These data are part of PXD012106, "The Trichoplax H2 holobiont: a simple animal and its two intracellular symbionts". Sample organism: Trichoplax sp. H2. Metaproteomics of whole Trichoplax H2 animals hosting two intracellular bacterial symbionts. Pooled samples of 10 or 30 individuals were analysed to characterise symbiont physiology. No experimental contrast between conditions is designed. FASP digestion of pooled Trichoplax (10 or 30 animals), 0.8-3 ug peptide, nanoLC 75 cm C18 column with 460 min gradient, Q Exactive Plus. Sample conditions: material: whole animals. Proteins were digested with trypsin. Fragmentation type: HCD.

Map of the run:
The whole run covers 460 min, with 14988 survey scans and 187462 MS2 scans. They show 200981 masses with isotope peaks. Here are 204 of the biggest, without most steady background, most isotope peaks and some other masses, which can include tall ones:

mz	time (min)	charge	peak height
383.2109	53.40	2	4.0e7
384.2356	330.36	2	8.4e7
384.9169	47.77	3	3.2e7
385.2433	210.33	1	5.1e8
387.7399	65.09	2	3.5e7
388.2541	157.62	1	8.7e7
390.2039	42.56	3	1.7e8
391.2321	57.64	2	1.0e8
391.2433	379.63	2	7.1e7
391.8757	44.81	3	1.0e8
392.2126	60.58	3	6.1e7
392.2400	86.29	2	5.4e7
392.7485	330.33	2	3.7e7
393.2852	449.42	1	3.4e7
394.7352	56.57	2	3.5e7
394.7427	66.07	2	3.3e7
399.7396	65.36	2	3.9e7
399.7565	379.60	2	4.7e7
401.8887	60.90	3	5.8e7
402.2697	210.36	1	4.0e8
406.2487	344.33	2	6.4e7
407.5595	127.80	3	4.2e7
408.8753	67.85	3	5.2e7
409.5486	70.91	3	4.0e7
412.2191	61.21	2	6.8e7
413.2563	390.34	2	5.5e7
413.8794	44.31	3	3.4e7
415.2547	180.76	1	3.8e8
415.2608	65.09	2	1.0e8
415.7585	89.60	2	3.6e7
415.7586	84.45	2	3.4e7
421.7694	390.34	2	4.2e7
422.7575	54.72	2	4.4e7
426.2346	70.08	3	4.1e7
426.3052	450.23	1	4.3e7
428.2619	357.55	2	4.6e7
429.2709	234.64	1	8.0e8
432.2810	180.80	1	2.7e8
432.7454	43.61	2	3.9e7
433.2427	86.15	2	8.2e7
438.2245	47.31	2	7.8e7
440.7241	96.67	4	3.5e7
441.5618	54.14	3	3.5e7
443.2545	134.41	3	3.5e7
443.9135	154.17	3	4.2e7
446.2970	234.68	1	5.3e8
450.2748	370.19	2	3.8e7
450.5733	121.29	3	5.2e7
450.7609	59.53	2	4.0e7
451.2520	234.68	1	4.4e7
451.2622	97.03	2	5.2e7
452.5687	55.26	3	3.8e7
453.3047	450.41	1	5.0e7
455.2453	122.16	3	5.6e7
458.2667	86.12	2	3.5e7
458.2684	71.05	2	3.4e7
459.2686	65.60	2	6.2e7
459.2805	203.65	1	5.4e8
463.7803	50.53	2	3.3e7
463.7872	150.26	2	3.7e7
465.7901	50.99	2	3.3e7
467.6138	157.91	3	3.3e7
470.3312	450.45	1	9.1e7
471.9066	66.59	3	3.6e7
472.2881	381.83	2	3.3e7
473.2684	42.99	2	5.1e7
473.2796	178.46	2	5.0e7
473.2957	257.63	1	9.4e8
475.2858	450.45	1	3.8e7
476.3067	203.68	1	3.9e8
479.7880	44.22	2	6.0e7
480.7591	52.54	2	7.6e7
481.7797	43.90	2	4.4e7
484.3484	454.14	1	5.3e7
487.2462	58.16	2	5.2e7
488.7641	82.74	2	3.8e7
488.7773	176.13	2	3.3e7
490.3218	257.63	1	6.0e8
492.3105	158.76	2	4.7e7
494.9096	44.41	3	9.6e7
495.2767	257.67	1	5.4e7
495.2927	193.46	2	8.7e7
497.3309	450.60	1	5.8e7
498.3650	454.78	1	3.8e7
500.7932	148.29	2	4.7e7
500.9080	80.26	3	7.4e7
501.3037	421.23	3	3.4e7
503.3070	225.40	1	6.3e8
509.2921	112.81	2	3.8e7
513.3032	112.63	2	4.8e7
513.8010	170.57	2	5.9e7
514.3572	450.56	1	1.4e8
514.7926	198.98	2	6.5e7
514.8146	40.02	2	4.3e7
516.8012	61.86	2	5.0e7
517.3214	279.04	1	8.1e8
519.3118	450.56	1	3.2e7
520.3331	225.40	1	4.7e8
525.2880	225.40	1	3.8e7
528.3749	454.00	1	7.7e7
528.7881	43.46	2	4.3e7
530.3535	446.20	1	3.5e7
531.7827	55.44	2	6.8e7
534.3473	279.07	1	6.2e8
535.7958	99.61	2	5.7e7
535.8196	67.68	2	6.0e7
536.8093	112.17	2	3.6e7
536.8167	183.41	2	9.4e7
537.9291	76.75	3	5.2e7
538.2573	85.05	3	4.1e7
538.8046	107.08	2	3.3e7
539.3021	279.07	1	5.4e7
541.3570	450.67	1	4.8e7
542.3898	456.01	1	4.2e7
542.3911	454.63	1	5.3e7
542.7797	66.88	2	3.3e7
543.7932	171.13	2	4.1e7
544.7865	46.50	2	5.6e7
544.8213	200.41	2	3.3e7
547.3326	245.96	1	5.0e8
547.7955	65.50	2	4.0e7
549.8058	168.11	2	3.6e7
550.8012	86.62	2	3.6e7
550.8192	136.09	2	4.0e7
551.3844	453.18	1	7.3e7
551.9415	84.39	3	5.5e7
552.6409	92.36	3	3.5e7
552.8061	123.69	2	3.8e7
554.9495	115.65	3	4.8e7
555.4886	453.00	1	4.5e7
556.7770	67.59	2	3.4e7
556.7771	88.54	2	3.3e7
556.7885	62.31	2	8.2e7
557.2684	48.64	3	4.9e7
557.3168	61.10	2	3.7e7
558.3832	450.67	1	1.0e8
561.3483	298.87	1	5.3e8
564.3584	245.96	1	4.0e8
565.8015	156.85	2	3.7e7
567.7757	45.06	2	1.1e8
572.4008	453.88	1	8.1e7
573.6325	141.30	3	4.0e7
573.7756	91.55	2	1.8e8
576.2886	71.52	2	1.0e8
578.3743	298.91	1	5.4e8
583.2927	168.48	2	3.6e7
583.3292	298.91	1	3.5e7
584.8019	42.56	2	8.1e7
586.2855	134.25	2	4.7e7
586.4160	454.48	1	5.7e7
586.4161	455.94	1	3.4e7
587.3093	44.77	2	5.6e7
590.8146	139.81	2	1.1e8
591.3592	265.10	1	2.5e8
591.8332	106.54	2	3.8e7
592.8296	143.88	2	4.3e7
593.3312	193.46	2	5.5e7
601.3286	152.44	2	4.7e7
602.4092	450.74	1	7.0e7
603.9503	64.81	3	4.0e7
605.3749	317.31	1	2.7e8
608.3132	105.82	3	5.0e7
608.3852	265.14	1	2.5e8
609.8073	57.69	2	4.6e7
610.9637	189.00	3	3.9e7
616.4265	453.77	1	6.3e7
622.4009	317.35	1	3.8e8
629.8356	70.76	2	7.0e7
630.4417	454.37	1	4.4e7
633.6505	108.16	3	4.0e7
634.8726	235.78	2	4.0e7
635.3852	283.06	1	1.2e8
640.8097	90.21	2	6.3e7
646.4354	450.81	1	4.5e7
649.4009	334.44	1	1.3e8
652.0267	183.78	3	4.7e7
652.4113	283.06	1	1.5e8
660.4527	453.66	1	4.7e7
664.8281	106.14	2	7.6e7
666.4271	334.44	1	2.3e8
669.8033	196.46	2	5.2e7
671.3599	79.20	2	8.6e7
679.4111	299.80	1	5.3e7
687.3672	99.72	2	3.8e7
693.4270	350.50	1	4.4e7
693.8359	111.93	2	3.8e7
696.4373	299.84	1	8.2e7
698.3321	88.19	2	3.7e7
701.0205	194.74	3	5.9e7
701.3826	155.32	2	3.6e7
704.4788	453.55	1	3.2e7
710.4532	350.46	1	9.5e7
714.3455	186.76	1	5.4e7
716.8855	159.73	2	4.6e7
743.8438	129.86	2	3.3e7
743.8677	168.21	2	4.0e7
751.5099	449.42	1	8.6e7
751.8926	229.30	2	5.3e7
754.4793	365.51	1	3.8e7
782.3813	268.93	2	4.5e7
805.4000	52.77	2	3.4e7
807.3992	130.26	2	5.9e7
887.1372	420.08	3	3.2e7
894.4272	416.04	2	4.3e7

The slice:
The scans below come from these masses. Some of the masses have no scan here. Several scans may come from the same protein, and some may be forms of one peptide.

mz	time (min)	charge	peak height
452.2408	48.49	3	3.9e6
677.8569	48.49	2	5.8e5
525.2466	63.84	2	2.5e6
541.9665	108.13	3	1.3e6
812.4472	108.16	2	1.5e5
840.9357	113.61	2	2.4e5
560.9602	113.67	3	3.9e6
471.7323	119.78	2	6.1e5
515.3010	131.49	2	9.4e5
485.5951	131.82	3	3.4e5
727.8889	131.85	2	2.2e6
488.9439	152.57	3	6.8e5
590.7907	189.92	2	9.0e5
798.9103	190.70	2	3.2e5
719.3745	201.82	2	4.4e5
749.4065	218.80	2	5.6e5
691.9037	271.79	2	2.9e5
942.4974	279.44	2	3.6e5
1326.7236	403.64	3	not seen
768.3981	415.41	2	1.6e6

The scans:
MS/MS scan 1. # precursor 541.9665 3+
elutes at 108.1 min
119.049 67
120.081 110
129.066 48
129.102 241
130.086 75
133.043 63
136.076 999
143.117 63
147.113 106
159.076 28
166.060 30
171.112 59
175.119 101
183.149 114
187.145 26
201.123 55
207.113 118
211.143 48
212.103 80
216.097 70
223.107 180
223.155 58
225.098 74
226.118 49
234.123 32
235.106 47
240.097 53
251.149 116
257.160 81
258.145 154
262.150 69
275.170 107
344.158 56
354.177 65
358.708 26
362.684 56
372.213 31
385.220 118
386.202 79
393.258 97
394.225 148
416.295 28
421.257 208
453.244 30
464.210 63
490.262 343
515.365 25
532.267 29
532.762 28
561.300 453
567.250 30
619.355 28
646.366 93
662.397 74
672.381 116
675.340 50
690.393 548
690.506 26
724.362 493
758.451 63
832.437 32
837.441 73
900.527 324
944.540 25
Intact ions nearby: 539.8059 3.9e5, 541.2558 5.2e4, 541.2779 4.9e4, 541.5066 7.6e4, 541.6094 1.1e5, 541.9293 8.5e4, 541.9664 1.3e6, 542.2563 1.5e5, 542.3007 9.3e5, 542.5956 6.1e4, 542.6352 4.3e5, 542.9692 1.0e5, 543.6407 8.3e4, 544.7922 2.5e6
Peak annotations:
ion	m/z
y1 +K	147.11
y2 +Q	275.17
y4 +SQ	490.26
y5 +A	561.30
y6 +Y	724.36
y6^2	362.68
y7 +L	837.44
b2 +AV	171.11
b4 +LH	421.26
b6 +PT	619.36
b7 +A	690.39
b8^2 +P	394.23
b9 +L	900.53
y1-H2O	129.10
y1-NH3	130.09
y2-H2O	257.16
y2-NH3	258.15
y3-NH3	386.20
b7-H2O	672.38
b8-H2O^2	385.22
a2	143.12
a4	393.26
a7	662.40
internal AS	159.08
internal PL-CO	183.15
internal YA-CO	207.11
internal PL	211.14
internal SQ	216.10
internal LH-CO	223.16
internal YA	235.11
internal LH	251.15
internal SQQ	344.16
imm Y	136.08
Best match: AVLHPTAPLYASQQK 99%

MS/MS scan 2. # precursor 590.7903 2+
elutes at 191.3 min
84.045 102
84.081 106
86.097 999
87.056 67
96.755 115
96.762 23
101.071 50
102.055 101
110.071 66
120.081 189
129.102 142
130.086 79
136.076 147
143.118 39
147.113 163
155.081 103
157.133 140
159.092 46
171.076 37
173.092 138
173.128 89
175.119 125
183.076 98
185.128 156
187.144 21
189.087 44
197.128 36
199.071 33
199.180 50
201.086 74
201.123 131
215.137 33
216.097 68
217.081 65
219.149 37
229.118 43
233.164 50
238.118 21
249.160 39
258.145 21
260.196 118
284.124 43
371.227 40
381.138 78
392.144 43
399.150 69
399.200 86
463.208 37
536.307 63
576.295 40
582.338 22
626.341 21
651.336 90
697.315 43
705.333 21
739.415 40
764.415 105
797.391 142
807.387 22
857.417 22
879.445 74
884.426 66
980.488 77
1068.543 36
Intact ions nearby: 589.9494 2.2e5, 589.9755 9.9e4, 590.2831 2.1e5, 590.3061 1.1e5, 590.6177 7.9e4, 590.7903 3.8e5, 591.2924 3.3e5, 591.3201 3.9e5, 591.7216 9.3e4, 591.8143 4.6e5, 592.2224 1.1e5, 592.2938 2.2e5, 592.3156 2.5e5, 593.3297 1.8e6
Peak annotations:
ion	m/z
y1 +K	147.11
y2 +L	260.20
y4 +FE	536.31
y5 +D	651.34
y6 +L	764.42
y7 +D	879.45
y8 +T	980.49
b2 +EA	201.09
y1-H2O	129.10
y1-NH3	130.09
y3-H2O	371.23
b2-H2O	183.08
b3-H2O	284.12
b4-H2O	399.15
a1	102.06
a2	173.09
internal TD-CO	189.09
internal TD-H2O	199.07
internal DL-CO	201.12
internal TD	217.08
internal DL	229.12
internal DFE	392.14
imm E-H2O	84.05
imm K-NH3	84.08
imm L/I	86.10
imm F	120.08
Best match: EATDLDFELK 99%

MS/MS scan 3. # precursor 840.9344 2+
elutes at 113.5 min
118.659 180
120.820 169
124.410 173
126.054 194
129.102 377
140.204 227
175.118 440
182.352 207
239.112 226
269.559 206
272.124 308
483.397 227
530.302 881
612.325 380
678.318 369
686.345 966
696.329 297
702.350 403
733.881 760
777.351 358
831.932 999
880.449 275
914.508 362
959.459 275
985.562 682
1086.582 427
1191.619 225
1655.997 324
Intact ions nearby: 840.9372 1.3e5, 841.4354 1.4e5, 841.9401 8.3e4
Peak annotations:
ion	m/z
y1 +R	175.12
y5	530.30
y7 +GD	702.35
y9 +IV	914.51
y11 +TA	1086.58
y12^2 +H	612.33
y15^2 +GVS	733.88
b3 +VDG	272.12
b7	696.33
b9 +AI	880.45
b7-H2O	678.32
precursor-H2O^2	831.93
internal HT	239.11
Best match: VDGVSHTAIVGDGNIAR 99%

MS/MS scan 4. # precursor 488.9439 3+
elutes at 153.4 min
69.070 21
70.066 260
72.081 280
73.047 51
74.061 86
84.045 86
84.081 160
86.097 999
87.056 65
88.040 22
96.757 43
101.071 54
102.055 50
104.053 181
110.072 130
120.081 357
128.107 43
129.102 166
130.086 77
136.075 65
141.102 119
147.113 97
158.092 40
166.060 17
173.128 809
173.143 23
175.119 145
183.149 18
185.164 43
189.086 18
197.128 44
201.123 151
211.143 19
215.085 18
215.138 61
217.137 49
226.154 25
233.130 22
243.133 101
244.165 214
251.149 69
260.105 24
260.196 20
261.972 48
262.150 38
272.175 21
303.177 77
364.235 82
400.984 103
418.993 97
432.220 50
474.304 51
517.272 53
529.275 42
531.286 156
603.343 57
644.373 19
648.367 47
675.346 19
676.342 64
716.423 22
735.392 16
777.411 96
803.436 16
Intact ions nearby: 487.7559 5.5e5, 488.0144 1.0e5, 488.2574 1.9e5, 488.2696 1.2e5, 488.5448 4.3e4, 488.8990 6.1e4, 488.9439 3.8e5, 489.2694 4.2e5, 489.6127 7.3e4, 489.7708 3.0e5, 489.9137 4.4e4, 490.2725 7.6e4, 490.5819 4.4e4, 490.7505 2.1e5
Peak annotations:
ion	m/z
y1 +R	175.12
y2 +Q	303.18
y3 +E	432.22
y4 +V	531.29
y5 +I	644.37
b2 +IH	251.15
b3 +L	364.24
y1-NH3	158.09
b8-H2O	803.44
imm P	70.07
imm V	72.08
imm T	74.06
imm E-H2O	84.05
imm L/I	86.10
imm Q	101.07
imm E	102.06
imm H	110.07
Best match: IHLPTTASIVEQR 90%

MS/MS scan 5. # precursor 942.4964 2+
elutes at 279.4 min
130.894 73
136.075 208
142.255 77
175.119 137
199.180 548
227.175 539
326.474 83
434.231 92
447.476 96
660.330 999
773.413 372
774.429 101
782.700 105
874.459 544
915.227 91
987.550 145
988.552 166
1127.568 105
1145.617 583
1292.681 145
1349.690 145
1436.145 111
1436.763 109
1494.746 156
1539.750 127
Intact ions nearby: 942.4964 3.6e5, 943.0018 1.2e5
Peak annotations:
ion	m/z
y1 +R	175.12
y4 +TAS	434.23
y6 +PE	660.33
y7 +L	773.41
y8 +T	874.46
y9 +L	987.55
y11 +SA	1145.62
y12 +F	1292.68
y13 +G	1349.69
b2 +IL	227.18
a2	199.18
imm Y	136.08
y9 isotope	988.55
Best match: ILYGSGFSALTLPETASR selected as M+1 99%

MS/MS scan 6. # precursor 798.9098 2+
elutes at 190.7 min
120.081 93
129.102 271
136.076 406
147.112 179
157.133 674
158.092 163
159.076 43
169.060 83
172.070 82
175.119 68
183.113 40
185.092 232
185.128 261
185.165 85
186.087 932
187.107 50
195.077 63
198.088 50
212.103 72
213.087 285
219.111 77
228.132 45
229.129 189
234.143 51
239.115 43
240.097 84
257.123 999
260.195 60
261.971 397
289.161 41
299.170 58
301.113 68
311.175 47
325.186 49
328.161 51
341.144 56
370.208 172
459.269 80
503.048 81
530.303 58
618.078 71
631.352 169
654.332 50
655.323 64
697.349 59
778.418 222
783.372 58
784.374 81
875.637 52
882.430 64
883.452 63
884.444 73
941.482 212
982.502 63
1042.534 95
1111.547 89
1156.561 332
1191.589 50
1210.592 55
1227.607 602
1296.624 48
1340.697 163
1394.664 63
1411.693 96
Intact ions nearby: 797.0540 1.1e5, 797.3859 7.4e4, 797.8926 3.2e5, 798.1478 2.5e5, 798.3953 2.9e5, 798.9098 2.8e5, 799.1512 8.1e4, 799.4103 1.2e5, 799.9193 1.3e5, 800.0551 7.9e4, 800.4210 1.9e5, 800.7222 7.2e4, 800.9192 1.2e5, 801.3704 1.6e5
Peak annotations:
ion	m/z
y1 +R	175.12
y2 +N	289.16
y4 +GI	459.27
y5 +A	530.30
y6 +T	631.35
y7 +F	778.42
y8 +Y	941.48
y9 +T	1042.53
y10 +N	1156.56
y11 +A	1227.61
y12 +I	1340.70
b2 +NA	186.09
b3 +A	257.12
b4 +I	370.21
y11-NH3	1210.59
b2-NH3	169.06
b3-H2O	239.12
b3-NH3	240.10
a2	158.09
a3	229.13
internal AI-CO	157.13
internal AI	185.13
internal IN	228.13
internal IAN	299.17
imm F	120.08
imm Y	136.08
Best match: NAAIANTYFTAGINR 99%

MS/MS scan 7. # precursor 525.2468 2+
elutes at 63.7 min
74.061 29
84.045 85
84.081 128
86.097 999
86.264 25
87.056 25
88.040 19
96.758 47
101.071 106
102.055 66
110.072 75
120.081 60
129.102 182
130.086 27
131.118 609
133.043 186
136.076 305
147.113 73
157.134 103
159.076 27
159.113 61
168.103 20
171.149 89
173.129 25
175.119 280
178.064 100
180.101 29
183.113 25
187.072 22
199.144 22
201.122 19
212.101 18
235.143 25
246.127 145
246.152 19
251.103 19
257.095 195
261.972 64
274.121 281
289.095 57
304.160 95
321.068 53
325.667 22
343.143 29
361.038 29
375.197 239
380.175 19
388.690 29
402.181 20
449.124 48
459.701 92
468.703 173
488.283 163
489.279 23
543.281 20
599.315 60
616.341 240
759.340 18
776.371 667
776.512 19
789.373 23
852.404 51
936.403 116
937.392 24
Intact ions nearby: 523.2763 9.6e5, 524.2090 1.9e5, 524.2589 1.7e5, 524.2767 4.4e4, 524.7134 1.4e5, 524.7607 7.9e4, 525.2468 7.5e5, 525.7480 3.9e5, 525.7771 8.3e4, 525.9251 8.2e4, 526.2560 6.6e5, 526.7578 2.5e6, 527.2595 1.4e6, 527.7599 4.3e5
Peak annotations:
ion	m/z
y1 +R	175.12
y2 +E	304.16
y3 +A	375.20
y4 +L	488.28
y5 +Q	616.34
y6 +C[Carbamidomethyl]	776.37
y6^2	388.69
y7 +C[Carbamidomethyl]	936.40
y7^2	468.70
b2 +LC[Carbamidomethyl]	274.12
y5-NH3	599.32
y6-NH3	759.34
y6-NH3^2	380.18
y7-H2O^2	459.70
a2	246.13
internal C[Carbamidomethyl]Q	289.10
internal C[Carbamidomethyl]C[Carbamidomethyl]	321.07
internal C[Carbamidomethyl]QL	402.18
internal C[Carbamidomethyl]C[Carbamidomethyl]Q	449.12
imm E-H2O	84.05
imm L/I	86.10
imm Q	101.07
imm E	102.06
imm C(cam)	133.04
Best match: LC[Carbamidomethyl]C[Carbamidomethyl]QLAER 99%

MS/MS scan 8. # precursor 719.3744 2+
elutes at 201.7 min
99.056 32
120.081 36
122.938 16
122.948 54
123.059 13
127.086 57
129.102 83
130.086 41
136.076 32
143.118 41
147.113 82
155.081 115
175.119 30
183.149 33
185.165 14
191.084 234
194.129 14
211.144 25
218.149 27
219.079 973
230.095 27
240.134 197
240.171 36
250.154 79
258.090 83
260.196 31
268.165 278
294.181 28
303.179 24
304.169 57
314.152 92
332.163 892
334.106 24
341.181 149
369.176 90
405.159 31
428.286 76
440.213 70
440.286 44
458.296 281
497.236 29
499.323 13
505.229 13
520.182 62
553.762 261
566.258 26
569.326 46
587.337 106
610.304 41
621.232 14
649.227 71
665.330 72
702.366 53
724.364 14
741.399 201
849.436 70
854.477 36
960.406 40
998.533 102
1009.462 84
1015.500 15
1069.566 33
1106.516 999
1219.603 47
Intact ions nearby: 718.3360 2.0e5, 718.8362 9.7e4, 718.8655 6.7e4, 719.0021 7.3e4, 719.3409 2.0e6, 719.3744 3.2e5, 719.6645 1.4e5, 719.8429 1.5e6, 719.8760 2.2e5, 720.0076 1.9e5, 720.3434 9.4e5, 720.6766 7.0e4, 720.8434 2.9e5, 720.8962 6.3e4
Peak annotations:
ion	m/z
y1 +R	175.12
y2 +Q	303.18
y6	741.40
y7 +L	854.48
y9 +GS	998.53
y10 +A	1069.57
b4	369.18
b5 +A	440.21
b6 +G	497.24
y6-NH3	724.36
b7-H2O	566.26
a4	341.18
Best match: [Gln->pyro-Glu]-QSGIAGSLPNNIQR 90%
Likely co-fragmented peptide: M[Oxidation]ALPC[Carbamidomethyl]FDEPTLK, charge 2, m/z 719.34; its peaks: y1 147.11, b2 219.08, y2 260.20, b3 332.16, y4 458.30, y5 587.34, y6 702.37, y7 849.44, y8 1009.46, y9 1106.52, y10 1219.60

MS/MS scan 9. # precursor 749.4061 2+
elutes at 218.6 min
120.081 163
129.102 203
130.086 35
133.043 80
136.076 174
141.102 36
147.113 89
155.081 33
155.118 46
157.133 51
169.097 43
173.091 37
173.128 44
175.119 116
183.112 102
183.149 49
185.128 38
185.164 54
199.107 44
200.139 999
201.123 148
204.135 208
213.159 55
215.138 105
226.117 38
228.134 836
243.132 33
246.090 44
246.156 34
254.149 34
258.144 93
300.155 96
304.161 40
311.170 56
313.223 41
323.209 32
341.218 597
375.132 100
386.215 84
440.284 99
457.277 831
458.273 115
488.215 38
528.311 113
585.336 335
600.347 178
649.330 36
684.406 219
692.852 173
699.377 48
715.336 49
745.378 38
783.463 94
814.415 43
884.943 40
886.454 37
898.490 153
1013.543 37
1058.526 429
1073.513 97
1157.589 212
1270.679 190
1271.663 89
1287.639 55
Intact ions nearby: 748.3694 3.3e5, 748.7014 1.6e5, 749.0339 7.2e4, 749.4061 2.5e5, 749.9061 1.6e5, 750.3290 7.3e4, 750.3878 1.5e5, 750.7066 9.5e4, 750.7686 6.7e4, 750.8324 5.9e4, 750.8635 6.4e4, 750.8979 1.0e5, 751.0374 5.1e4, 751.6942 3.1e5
Peak annotations:
ion	m/z
y1 +K	147.11
y2 +G	204.14
y5 +PGV	457.28
y6 +A	528.31
y7 +G	585.34
y8 +V	684.41
y9 +V	783.46
y10 +D	898.49
y11 +C[Carbamidomethyl]	1058.53
y12 +V	1157.59
y13 +L	1270.68
b2 +NI	228.13
b3 +L	341.22
b4 +V	440.28
b6 +C[Carbamidomethyl]D	715.34
b7 +V	814.42
y1-H2O	129.10
y1-NH3	130.09
b3-H2O	323.21
a2	200.14
a3	313.22
internal AP-CO	141.10
internal PG	155.08
internal AP	169.10
internal LV-CO	185.16
internal LV	213.16
internal GAP	226.12
internal PGV	254.15
internal PGVG	311.17
internal VC[Carbamidomethyl]D	375.13
internal LVC[Carbamidomethyl]D	488.22
imm C(cam)	133.04
Best match: NILVC[Carbamidomethyl]DVVGAPGVGK 99%

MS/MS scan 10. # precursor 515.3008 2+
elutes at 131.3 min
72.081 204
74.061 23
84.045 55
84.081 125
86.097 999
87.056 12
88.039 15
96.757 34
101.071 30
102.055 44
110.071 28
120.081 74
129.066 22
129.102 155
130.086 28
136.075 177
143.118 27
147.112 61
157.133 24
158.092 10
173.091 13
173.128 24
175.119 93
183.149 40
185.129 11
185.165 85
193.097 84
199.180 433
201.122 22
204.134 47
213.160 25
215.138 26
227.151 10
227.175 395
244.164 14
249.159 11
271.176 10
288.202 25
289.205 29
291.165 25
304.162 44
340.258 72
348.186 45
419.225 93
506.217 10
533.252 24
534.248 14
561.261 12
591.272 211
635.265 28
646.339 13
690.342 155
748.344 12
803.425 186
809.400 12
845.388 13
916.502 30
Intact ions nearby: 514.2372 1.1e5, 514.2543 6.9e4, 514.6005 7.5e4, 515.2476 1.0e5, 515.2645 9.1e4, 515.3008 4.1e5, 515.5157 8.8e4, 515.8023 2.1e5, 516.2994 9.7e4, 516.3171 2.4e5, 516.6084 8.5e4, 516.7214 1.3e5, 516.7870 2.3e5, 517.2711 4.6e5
Peak annotations:
ion	m/z
y1 +K	147.11
y2 +G	204.13
y3 +S	291.17
y4 +G	348.19
y5 +A	419.23
y6 +D	534.25
y7 +G	591.27
y8 +V	690.34
y9 +L	803.43
y10 +L	916.50
b2 +IL	227.18
b3 +L	340.26
y1-H2O	129.10
y1-NH3	130.09
a2	199.18
internal AG-CO	101.07
internal AG	129.07
internal LV-CO	185.17
internal LV	213.16
imm V	72.08
imm K-NH3	84.08
imm L/I	86.10
imm D	88.04
Best match: ILLVGDAGSGK 99%

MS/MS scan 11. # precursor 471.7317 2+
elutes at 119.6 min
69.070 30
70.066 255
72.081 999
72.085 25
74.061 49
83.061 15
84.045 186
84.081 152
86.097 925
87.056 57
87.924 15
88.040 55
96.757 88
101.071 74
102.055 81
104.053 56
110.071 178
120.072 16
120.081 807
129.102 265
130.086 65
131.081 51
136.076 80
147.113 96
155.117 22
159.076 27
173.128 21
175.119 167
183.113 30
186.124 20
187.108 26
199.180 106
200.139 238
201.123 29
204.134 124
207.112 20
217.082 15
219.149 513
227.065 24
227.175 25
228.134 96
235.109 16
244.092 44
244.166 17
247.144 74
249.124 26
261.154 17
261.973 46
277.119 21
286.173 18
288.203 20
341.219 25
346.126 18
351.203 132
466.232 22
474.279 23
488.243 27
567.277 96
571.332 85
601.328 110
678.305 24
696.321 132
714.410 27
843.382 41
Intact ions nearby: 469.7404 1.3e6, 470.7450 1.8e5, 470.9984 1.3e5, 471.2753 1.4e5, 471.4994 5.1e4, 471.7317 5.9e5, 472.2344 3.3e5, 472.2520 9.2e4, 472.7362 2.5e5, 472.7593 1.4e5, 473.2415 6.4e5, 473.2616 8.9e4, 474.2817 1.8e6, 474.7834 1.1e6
Peak annotations:
ion	m/z
y1 +K	147.11
y2 +G	204.13
y3 +F	351.20
y4 +D	466.23
y5 +T	567.28
y6 +E	696.32
y7 +F	843.38
b2 +VF	247.14
y1-H2O	129.10
y1-NH3	130.09
y2-H2O	186.12
y2-NH3	187.11
y6-H2O	678.31
a2	219.15
internal TD	217.08
internal FE-CO	249.12
internal FE	277.12
internal ETD	346.13
imm V	72.08
imm T	74.06
imm E-H2O	84.05
imm K-NH3	84.08
imm D	88.04
imm E	102.06
imm F	120.08
Best match: VFETDFGK 99%

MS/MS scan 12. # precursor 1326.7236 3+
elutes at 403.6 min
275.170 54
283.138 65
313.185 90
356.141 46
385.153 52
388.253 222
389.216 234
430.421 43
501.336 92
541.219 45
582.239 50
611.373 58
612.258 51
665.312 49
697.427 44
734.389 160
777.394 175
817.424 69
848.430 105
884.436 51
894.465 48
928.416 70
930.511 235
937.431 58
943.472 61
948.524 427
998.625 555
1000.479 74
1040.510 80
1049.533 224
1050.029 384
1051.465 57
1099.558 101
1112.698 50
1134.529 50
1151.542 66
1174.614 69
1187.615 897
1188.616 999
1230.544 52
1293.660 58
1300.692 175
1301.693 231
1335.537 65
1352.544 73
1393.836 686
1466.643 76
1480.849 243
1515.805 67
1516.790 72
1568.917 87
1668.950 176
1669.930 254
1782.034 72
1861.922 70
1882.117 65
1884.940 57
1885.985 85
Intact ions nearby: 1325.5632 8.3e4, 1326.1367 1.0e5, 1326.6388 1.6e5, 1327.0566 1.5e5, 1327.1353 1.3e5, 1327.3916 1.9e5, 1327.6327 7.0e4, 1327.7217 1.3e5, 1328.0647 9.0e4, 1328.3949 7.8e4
Peak annotations:
ion	m/z
y2 +QK	275.17
y3 +L	388.25
y4 +I	501.34
y9	998.63
y13	1393.84
y13^2	697.43
y14 +S	1480.85
y16 +TS	1668.95
y17 +I	1782.03
y29^2	1515.81
b3 +IAQ	313.19
b7	734.39
b9 +TI	948.52
b11 +PE	1174.61
b18	1884.94
b20^2 +NV	1049.53
b8-H2O	817.42
b9-H2O	930.51
b17-H2O^2	884.44
b20-H2O^2	1040.51
internal PNA	283.14
internal EPE	356.14
internal PEENA	541.22
internal PEPEE	582.24
internal PLSTVI	611.37
internal PEENAA	612.26
b20^2 isotope	1050.03
Best match: IAQQHGVTIPEPEENAAVNVVITSSPNALPLSTVILQK 90%

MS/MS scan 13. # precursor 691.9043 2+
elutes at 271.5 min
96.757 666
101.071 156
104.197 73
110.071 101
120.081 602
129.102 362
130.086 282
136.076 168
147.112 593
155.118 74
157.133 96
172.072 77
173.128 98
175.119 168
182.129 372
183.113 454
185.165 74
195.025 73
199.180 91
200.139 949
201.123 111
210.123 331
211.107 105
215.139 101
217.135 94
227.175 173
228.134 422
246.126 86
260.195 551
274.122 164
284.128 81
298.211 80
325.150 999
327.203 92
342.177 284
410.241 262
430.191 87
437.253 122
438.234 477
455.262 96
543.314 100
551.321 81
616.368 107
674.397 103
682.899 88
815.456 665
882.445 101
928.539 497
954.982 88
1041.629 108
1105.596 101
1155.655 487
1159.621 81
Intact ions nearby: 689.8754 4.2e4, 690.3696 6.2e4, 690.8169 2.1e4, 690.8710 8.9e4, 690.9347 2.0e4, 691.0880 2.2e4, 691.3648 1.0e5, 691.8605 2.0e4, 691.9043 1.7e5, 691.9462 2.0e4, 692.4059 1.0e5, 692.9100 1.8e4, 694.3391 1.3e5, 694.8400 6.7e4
Peak annotations:
ion	m/z
y1 +K	147.11
y2 +L	260.20
y5 +LQD	616.37
y7 +AQ	815.46
y8 +L	928.54
y9 +L	1041.63
y10 +N	1155.66
b2 +QV	228.13
b3 +N	342.18
b4 +L	455.26
y1-H2O	129.10
y1-NH3	130.09
b2-H2O	210.12
b2-NH3	211.11
b3-NH3	325.15
b4-H2O	437.25
b4-NH3	438.23
b5-NH3	551.32
b10-H2O	1105.60
a1	101.07
a2	200.14
precursor-H2O^2	682.90
internal LL-CO	199.18
internal LL	227.18
internal LLA	298.21
internal VNL	327.20
Best match: QVNLLAQLQDLK 99%

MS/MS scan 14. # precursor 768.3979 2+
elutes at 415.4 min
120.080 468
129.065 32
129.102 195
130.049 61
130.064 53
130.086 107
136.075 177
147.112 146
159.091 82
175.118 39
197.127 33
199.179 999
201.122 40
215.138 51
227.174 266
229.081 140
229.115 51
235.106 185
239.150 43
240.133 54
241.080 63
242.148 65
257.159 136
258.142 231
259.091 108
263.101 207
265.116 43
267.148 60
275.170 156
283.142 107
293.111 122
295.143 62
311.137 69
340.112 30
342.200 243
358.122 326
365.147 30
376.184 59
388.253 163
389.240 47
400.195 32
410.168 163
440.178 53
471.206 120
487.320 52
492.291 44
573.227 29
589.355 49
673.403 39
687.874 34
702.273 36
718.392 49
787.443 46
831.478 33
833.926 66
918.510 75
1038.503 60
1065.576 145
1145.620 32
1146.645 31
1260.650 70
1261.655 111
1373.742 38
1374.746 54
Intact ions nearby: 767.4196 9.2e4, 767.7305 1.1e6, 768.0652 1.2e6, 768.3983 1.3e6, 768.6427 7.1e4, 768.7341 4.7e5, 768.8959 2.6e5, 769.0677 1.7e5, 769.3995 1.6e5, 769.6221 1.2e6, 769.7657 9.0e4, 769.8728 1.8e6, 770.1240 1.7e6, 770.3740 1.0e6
Peak annotations:
ion	m/z
y1 +K	147.11
y3 +LE	389.24
y5 +SL	589.36
y6 +E	718.39
y7 +L	831.48
y8 +S	918.51
y9 +F	1065.58
b2 +[Acetyl]-GE	229.08
b3 +E	358.12
b4 +I	471.21
y1-H2O	129.10
y1-NH3	130.09
y2-H2O	258.14
b3-H2O	340.11
imm F	120.08
Best match: [Acetyl]-GEEIFSLESLLEK 99%
Likely co-fragmented peptide: LLDFFYEIDETKNWVIQK, charge 3, m/z 767.73; its peaks: b2 227.17, y2 275.17, b3 342.20, y3 388.25, y4 487.32, y5 673.40, y6 787.44, y9 1145.62, y10 1260.65, y11 1373.74

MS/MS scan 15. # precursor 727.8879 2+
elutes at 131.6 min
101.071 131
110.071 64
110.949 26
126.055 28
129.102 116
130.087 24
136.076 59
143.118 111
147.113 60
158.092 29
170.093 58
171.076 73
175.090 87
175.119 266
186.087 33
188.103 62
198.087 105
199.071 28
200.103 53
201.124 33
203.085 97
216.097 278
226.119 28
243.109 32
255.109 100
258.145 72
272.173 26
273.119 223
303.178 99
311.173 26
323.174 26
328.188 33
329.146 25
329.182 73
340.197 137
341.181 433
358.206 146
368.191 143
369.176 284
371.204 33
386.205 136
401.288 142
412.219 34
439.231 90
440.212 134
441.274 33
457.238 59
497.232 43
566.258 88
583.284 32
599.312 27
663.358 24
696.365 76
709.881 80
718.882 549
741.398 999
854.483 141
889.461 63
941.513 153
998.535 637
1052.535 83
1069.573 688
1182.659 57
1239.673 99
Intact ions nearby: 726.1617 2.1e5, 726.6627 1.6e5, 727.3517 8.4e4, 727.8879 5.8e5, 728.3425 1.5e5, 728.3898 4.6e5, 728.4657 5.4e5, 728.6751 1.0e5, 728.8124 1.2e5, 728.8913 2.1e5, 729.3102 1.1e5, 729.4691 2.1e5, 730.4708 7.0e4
Against scan 8, the neutral mass is about 17.03 Da heavier. The peaks in common include that scan's y1, y2, y6, y7, y9 and y10. Moved by the same mass: scan 8's b4 to 386.21, b5 to 457.24.
Peak annotations:
ion	m/z
y1 +R	175.12
y2 +Q	303.18
y6	741.40
y7 +L	854.48
y8 +S	941.51
y9 +G	998.54
y10 +A	1069.57
y11 +I	1182.66
y12 +G	1239.67
b2 +QS	216.10
b3 +G	273.12
b4 +I	386.21
b5 +A	457.24
y1-NH3	158.09
b2-H2O	198.09
b2-NH3	199.07
b3-H2O	255.11
b4-H2O	368.19
b4-NH3	369.18
b5-H2O	439.23
b5-NH3	440.21
b6-NH3	497.23
b7-H2O	583.28
b8-H2O	696.37
a1	101.07
a2	188.10
a4	358.21
precursor-H2O^2	718.88
internal SL	201.12
internal SGI	258.15
internal SGIA	329.18
internal SLPN	412.22
Best match: QSGIAGSLPNNIQR 99%

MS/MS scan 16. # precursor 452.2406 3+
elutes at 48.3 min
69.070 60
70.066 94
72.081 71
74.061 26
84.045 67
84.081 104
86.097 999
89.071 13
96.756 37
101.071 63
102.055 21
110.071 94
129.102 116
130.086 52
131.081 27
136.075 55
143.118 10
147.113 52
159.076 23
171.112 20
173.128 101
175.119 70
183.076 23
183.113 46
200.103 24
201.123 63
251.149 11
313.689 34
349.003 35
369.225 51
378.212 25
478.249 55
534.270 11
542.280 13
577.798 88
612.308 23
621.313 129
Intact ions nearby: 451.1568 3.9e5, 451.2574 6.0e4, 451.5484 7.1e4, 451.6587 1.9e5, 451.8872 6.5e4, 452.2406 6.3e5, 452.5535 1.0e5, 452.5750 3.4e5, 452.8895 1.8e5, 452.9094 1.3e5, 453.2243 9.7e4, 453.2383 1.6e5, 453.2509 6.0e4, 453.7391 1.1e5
Peak annotations:
ion	m/z
y1 +R	175.12
y3 +PP	369.23
y5^2 +TR	313.69
y6^2 +E	378.21
y8^2 +AE	478.25
y10^2 +AQ	577.80
y11^2 +S	621.31
b2 +IS	201.12
b10^2	542.28
y11-H2O^2	612.31
b2-H2O	183.11
a2	173.13
internal SA-CO	131.08
internal SA	159.08
internal AQ	200.10
imm P	70.07
imm T	74.06
imm E-H2O	84.05
imm L/I	86.10
imm Q	101.07
imm E	102.06
Best match: ISAQAEETRPPR 99%

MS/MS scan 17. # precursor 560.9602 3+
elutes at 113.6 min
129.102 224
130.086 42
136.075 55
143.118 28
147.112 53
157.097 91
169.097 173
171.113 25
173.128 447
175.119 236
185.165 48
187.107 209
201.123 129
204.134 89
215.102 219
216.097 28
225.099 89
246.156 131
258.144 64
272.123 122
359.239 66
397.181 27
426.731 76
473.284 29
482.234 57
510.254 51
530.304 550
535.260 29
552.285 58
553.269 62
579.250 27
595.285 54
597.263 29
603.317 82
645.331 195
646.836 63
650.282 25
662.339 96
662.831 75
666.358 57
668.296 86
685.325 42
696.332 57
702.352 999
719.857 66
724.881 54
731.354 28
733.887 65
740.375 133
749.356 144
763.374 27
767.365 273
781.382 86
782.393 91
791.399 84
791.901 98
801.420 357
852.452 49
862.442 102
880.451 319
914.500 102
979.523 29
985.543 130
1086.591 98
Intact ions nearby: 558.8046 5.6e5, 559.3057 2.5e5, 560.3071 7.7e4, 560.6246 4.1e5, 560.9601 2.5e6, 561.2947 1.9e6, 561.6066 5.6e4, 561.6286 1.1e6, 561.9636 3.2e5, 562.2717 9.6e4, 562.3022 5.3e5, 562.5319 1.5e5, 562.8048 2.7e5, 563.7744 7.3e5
The same neutral mass as scan 3, in a different charge state and at about the same time. The peaks in common include that scan's b7, b9, y1, y5, y7, y9, y11 and y15^2.
Peak annotations:
ion	m/z
y1 +R	175.12
y2 +A	246.16
y3 +I	359.24
y4 +N	473.28
y5 +G	530.30
y6 +D	645.33
y7 +G	702.35
y8 +V	801.42
y9 +I	914.50
y10 +A	985.54
y11 +T	1086.59
y15^2	733.89
y16^2 +D	791.40
b2 +VD	215.10
b3 +G	272.12
b6 +VSH	595.29
b7 +T	696.33
b8 +A	767.37
b9 +I	880.45
b10 +V	979.52
y7-NH3	685.33
y12-H2O^2	603.32
y13-H2O^2	646.84
y15-H2O^2	724.88
y16-H2O^2	782.39
b8-H2O	749.36
b9-H2O	862.44
a2	187.11
a9	852.45
internal GV-CO	129.10
internal GV	157.10
internal SH	225.10
internal SHTA	397.18
y16^2 isotope	791.90
Best match: VDGVSHTAIVGDGNIAR 99%

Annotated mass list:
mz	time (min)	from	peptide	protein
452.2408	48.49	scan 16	ISAQAEETRPPR	Beta-ureidopropionase (B3RYX4)
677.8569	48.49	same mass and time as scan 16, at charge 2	ISAQAEETRPPR	Beta-ureidopropionase (B3RYX4)
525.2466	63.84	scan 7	LC[Carbamidomethyl]C[Carbamidomethyl]QLAER	Beta-ureidopropionase (B3RYX4)
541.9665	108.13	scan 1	AVLHPTAPLYASQQK	Mitochondrial Rho GTPase (B3SDQ1)
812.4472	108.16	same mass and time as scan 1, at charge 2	AVLHPTAPLYASQQK	Mitochondrial Rho GTPase (B3SDQ1)
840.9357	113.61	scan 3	VDGVSHTAIVGDGNIAR	AIMP2 thioredoxin-like domain-containing protein (B3SCY8)
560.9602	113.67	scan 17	VDGVSHTAIVGDGNIAR	AIMP2 thioredoxin-like domain-containing protein (B3SCY8)
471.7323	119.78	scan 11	VFETDFGK	Beta-ureidopropionase (B3RYX4)
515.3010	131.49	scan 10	ILLVGDAGSGK	Mitochondrial Rho GTPase (B3SDQ1)
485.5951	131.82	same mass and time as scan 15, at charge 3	QSGIAGSLPNNIQR	AIMP2 thioredoxin-like domain-containing protein (B3SCY8)
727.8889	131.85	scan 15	QSGIAGSLPNNIQR	AIMP2 thioredoxin-like domain-containing protein (B3SCY8)
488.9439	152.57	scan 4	IHLPTTASIVEQR	Beta-ureidopropionase (B3RYX4)
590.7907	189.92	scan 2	EATDLDFELK	Beta-ureidopropionase (B3RYX4)
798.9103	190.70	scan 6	NAAIANTYFTAGINR	Beta-ureidopropionase (B3RYX4)
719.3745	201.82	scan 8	[Gln->pyro-Glu]-QSGIAGSLPNNIQR	AIMP2 thioredoxin-like domain-containing protein (B3SCY8)
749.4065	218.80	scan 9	NILVC[Carbamidomethyl]DVVGAPGVGK	Mitochondrial Rho GTPase (B3SDQ1)
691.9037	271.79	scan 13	QVNLLAQLQDLK	AIMP2 thioredoxin-like domain-containing protein (B3SCY8)
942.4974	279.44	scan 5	ILYGSGFSALTLPETASR selected as M+1	Beta-ureidopropionase (B3RYX4)
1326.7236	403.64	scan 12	IAQQHGVTIPEPEENAAVNVVITSSPNALPLSTVILQK	AIMP2 thioredoxin-like domain-containing protein (B3SCY8)
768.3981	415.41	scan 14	[Acetyl]-GEEIFSLESLLEK	Beta-ureidopropionase (B3RYX4)

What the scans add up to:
- Scans 1, 9 and 10: 3 peptides of Mitochondrial Rho GTPase (TRIADDRAFT_34083, B3SDQ1, Trichoplax adhaerens). These scans cover residues 7-17, 165-179 and 417-431 of its 586 residues.
- Scans 2, 4, 5, 6, 7, 11, 14 and 16: 8 peptides of Beta-ureidopropionase (TRIADDRAFT_26813, B3RYX4, Trichoplax adhaerens). These scans cover residues 2-14, 27-54, 58-69, 80-92, 149-156, 219-226 and 273-287 of its 383 residues.
- Scans 3, 8, 12, 13, 15 and 17: 4 peptides of AIMP2 thioredoxin-like domain-containing protein (TRIADDRAFT_62144, B3SCY8, Trichoplax adhaerens). These scans cover residues 63-74, 80-117, 178-194 and 270-283 of its 301 residues.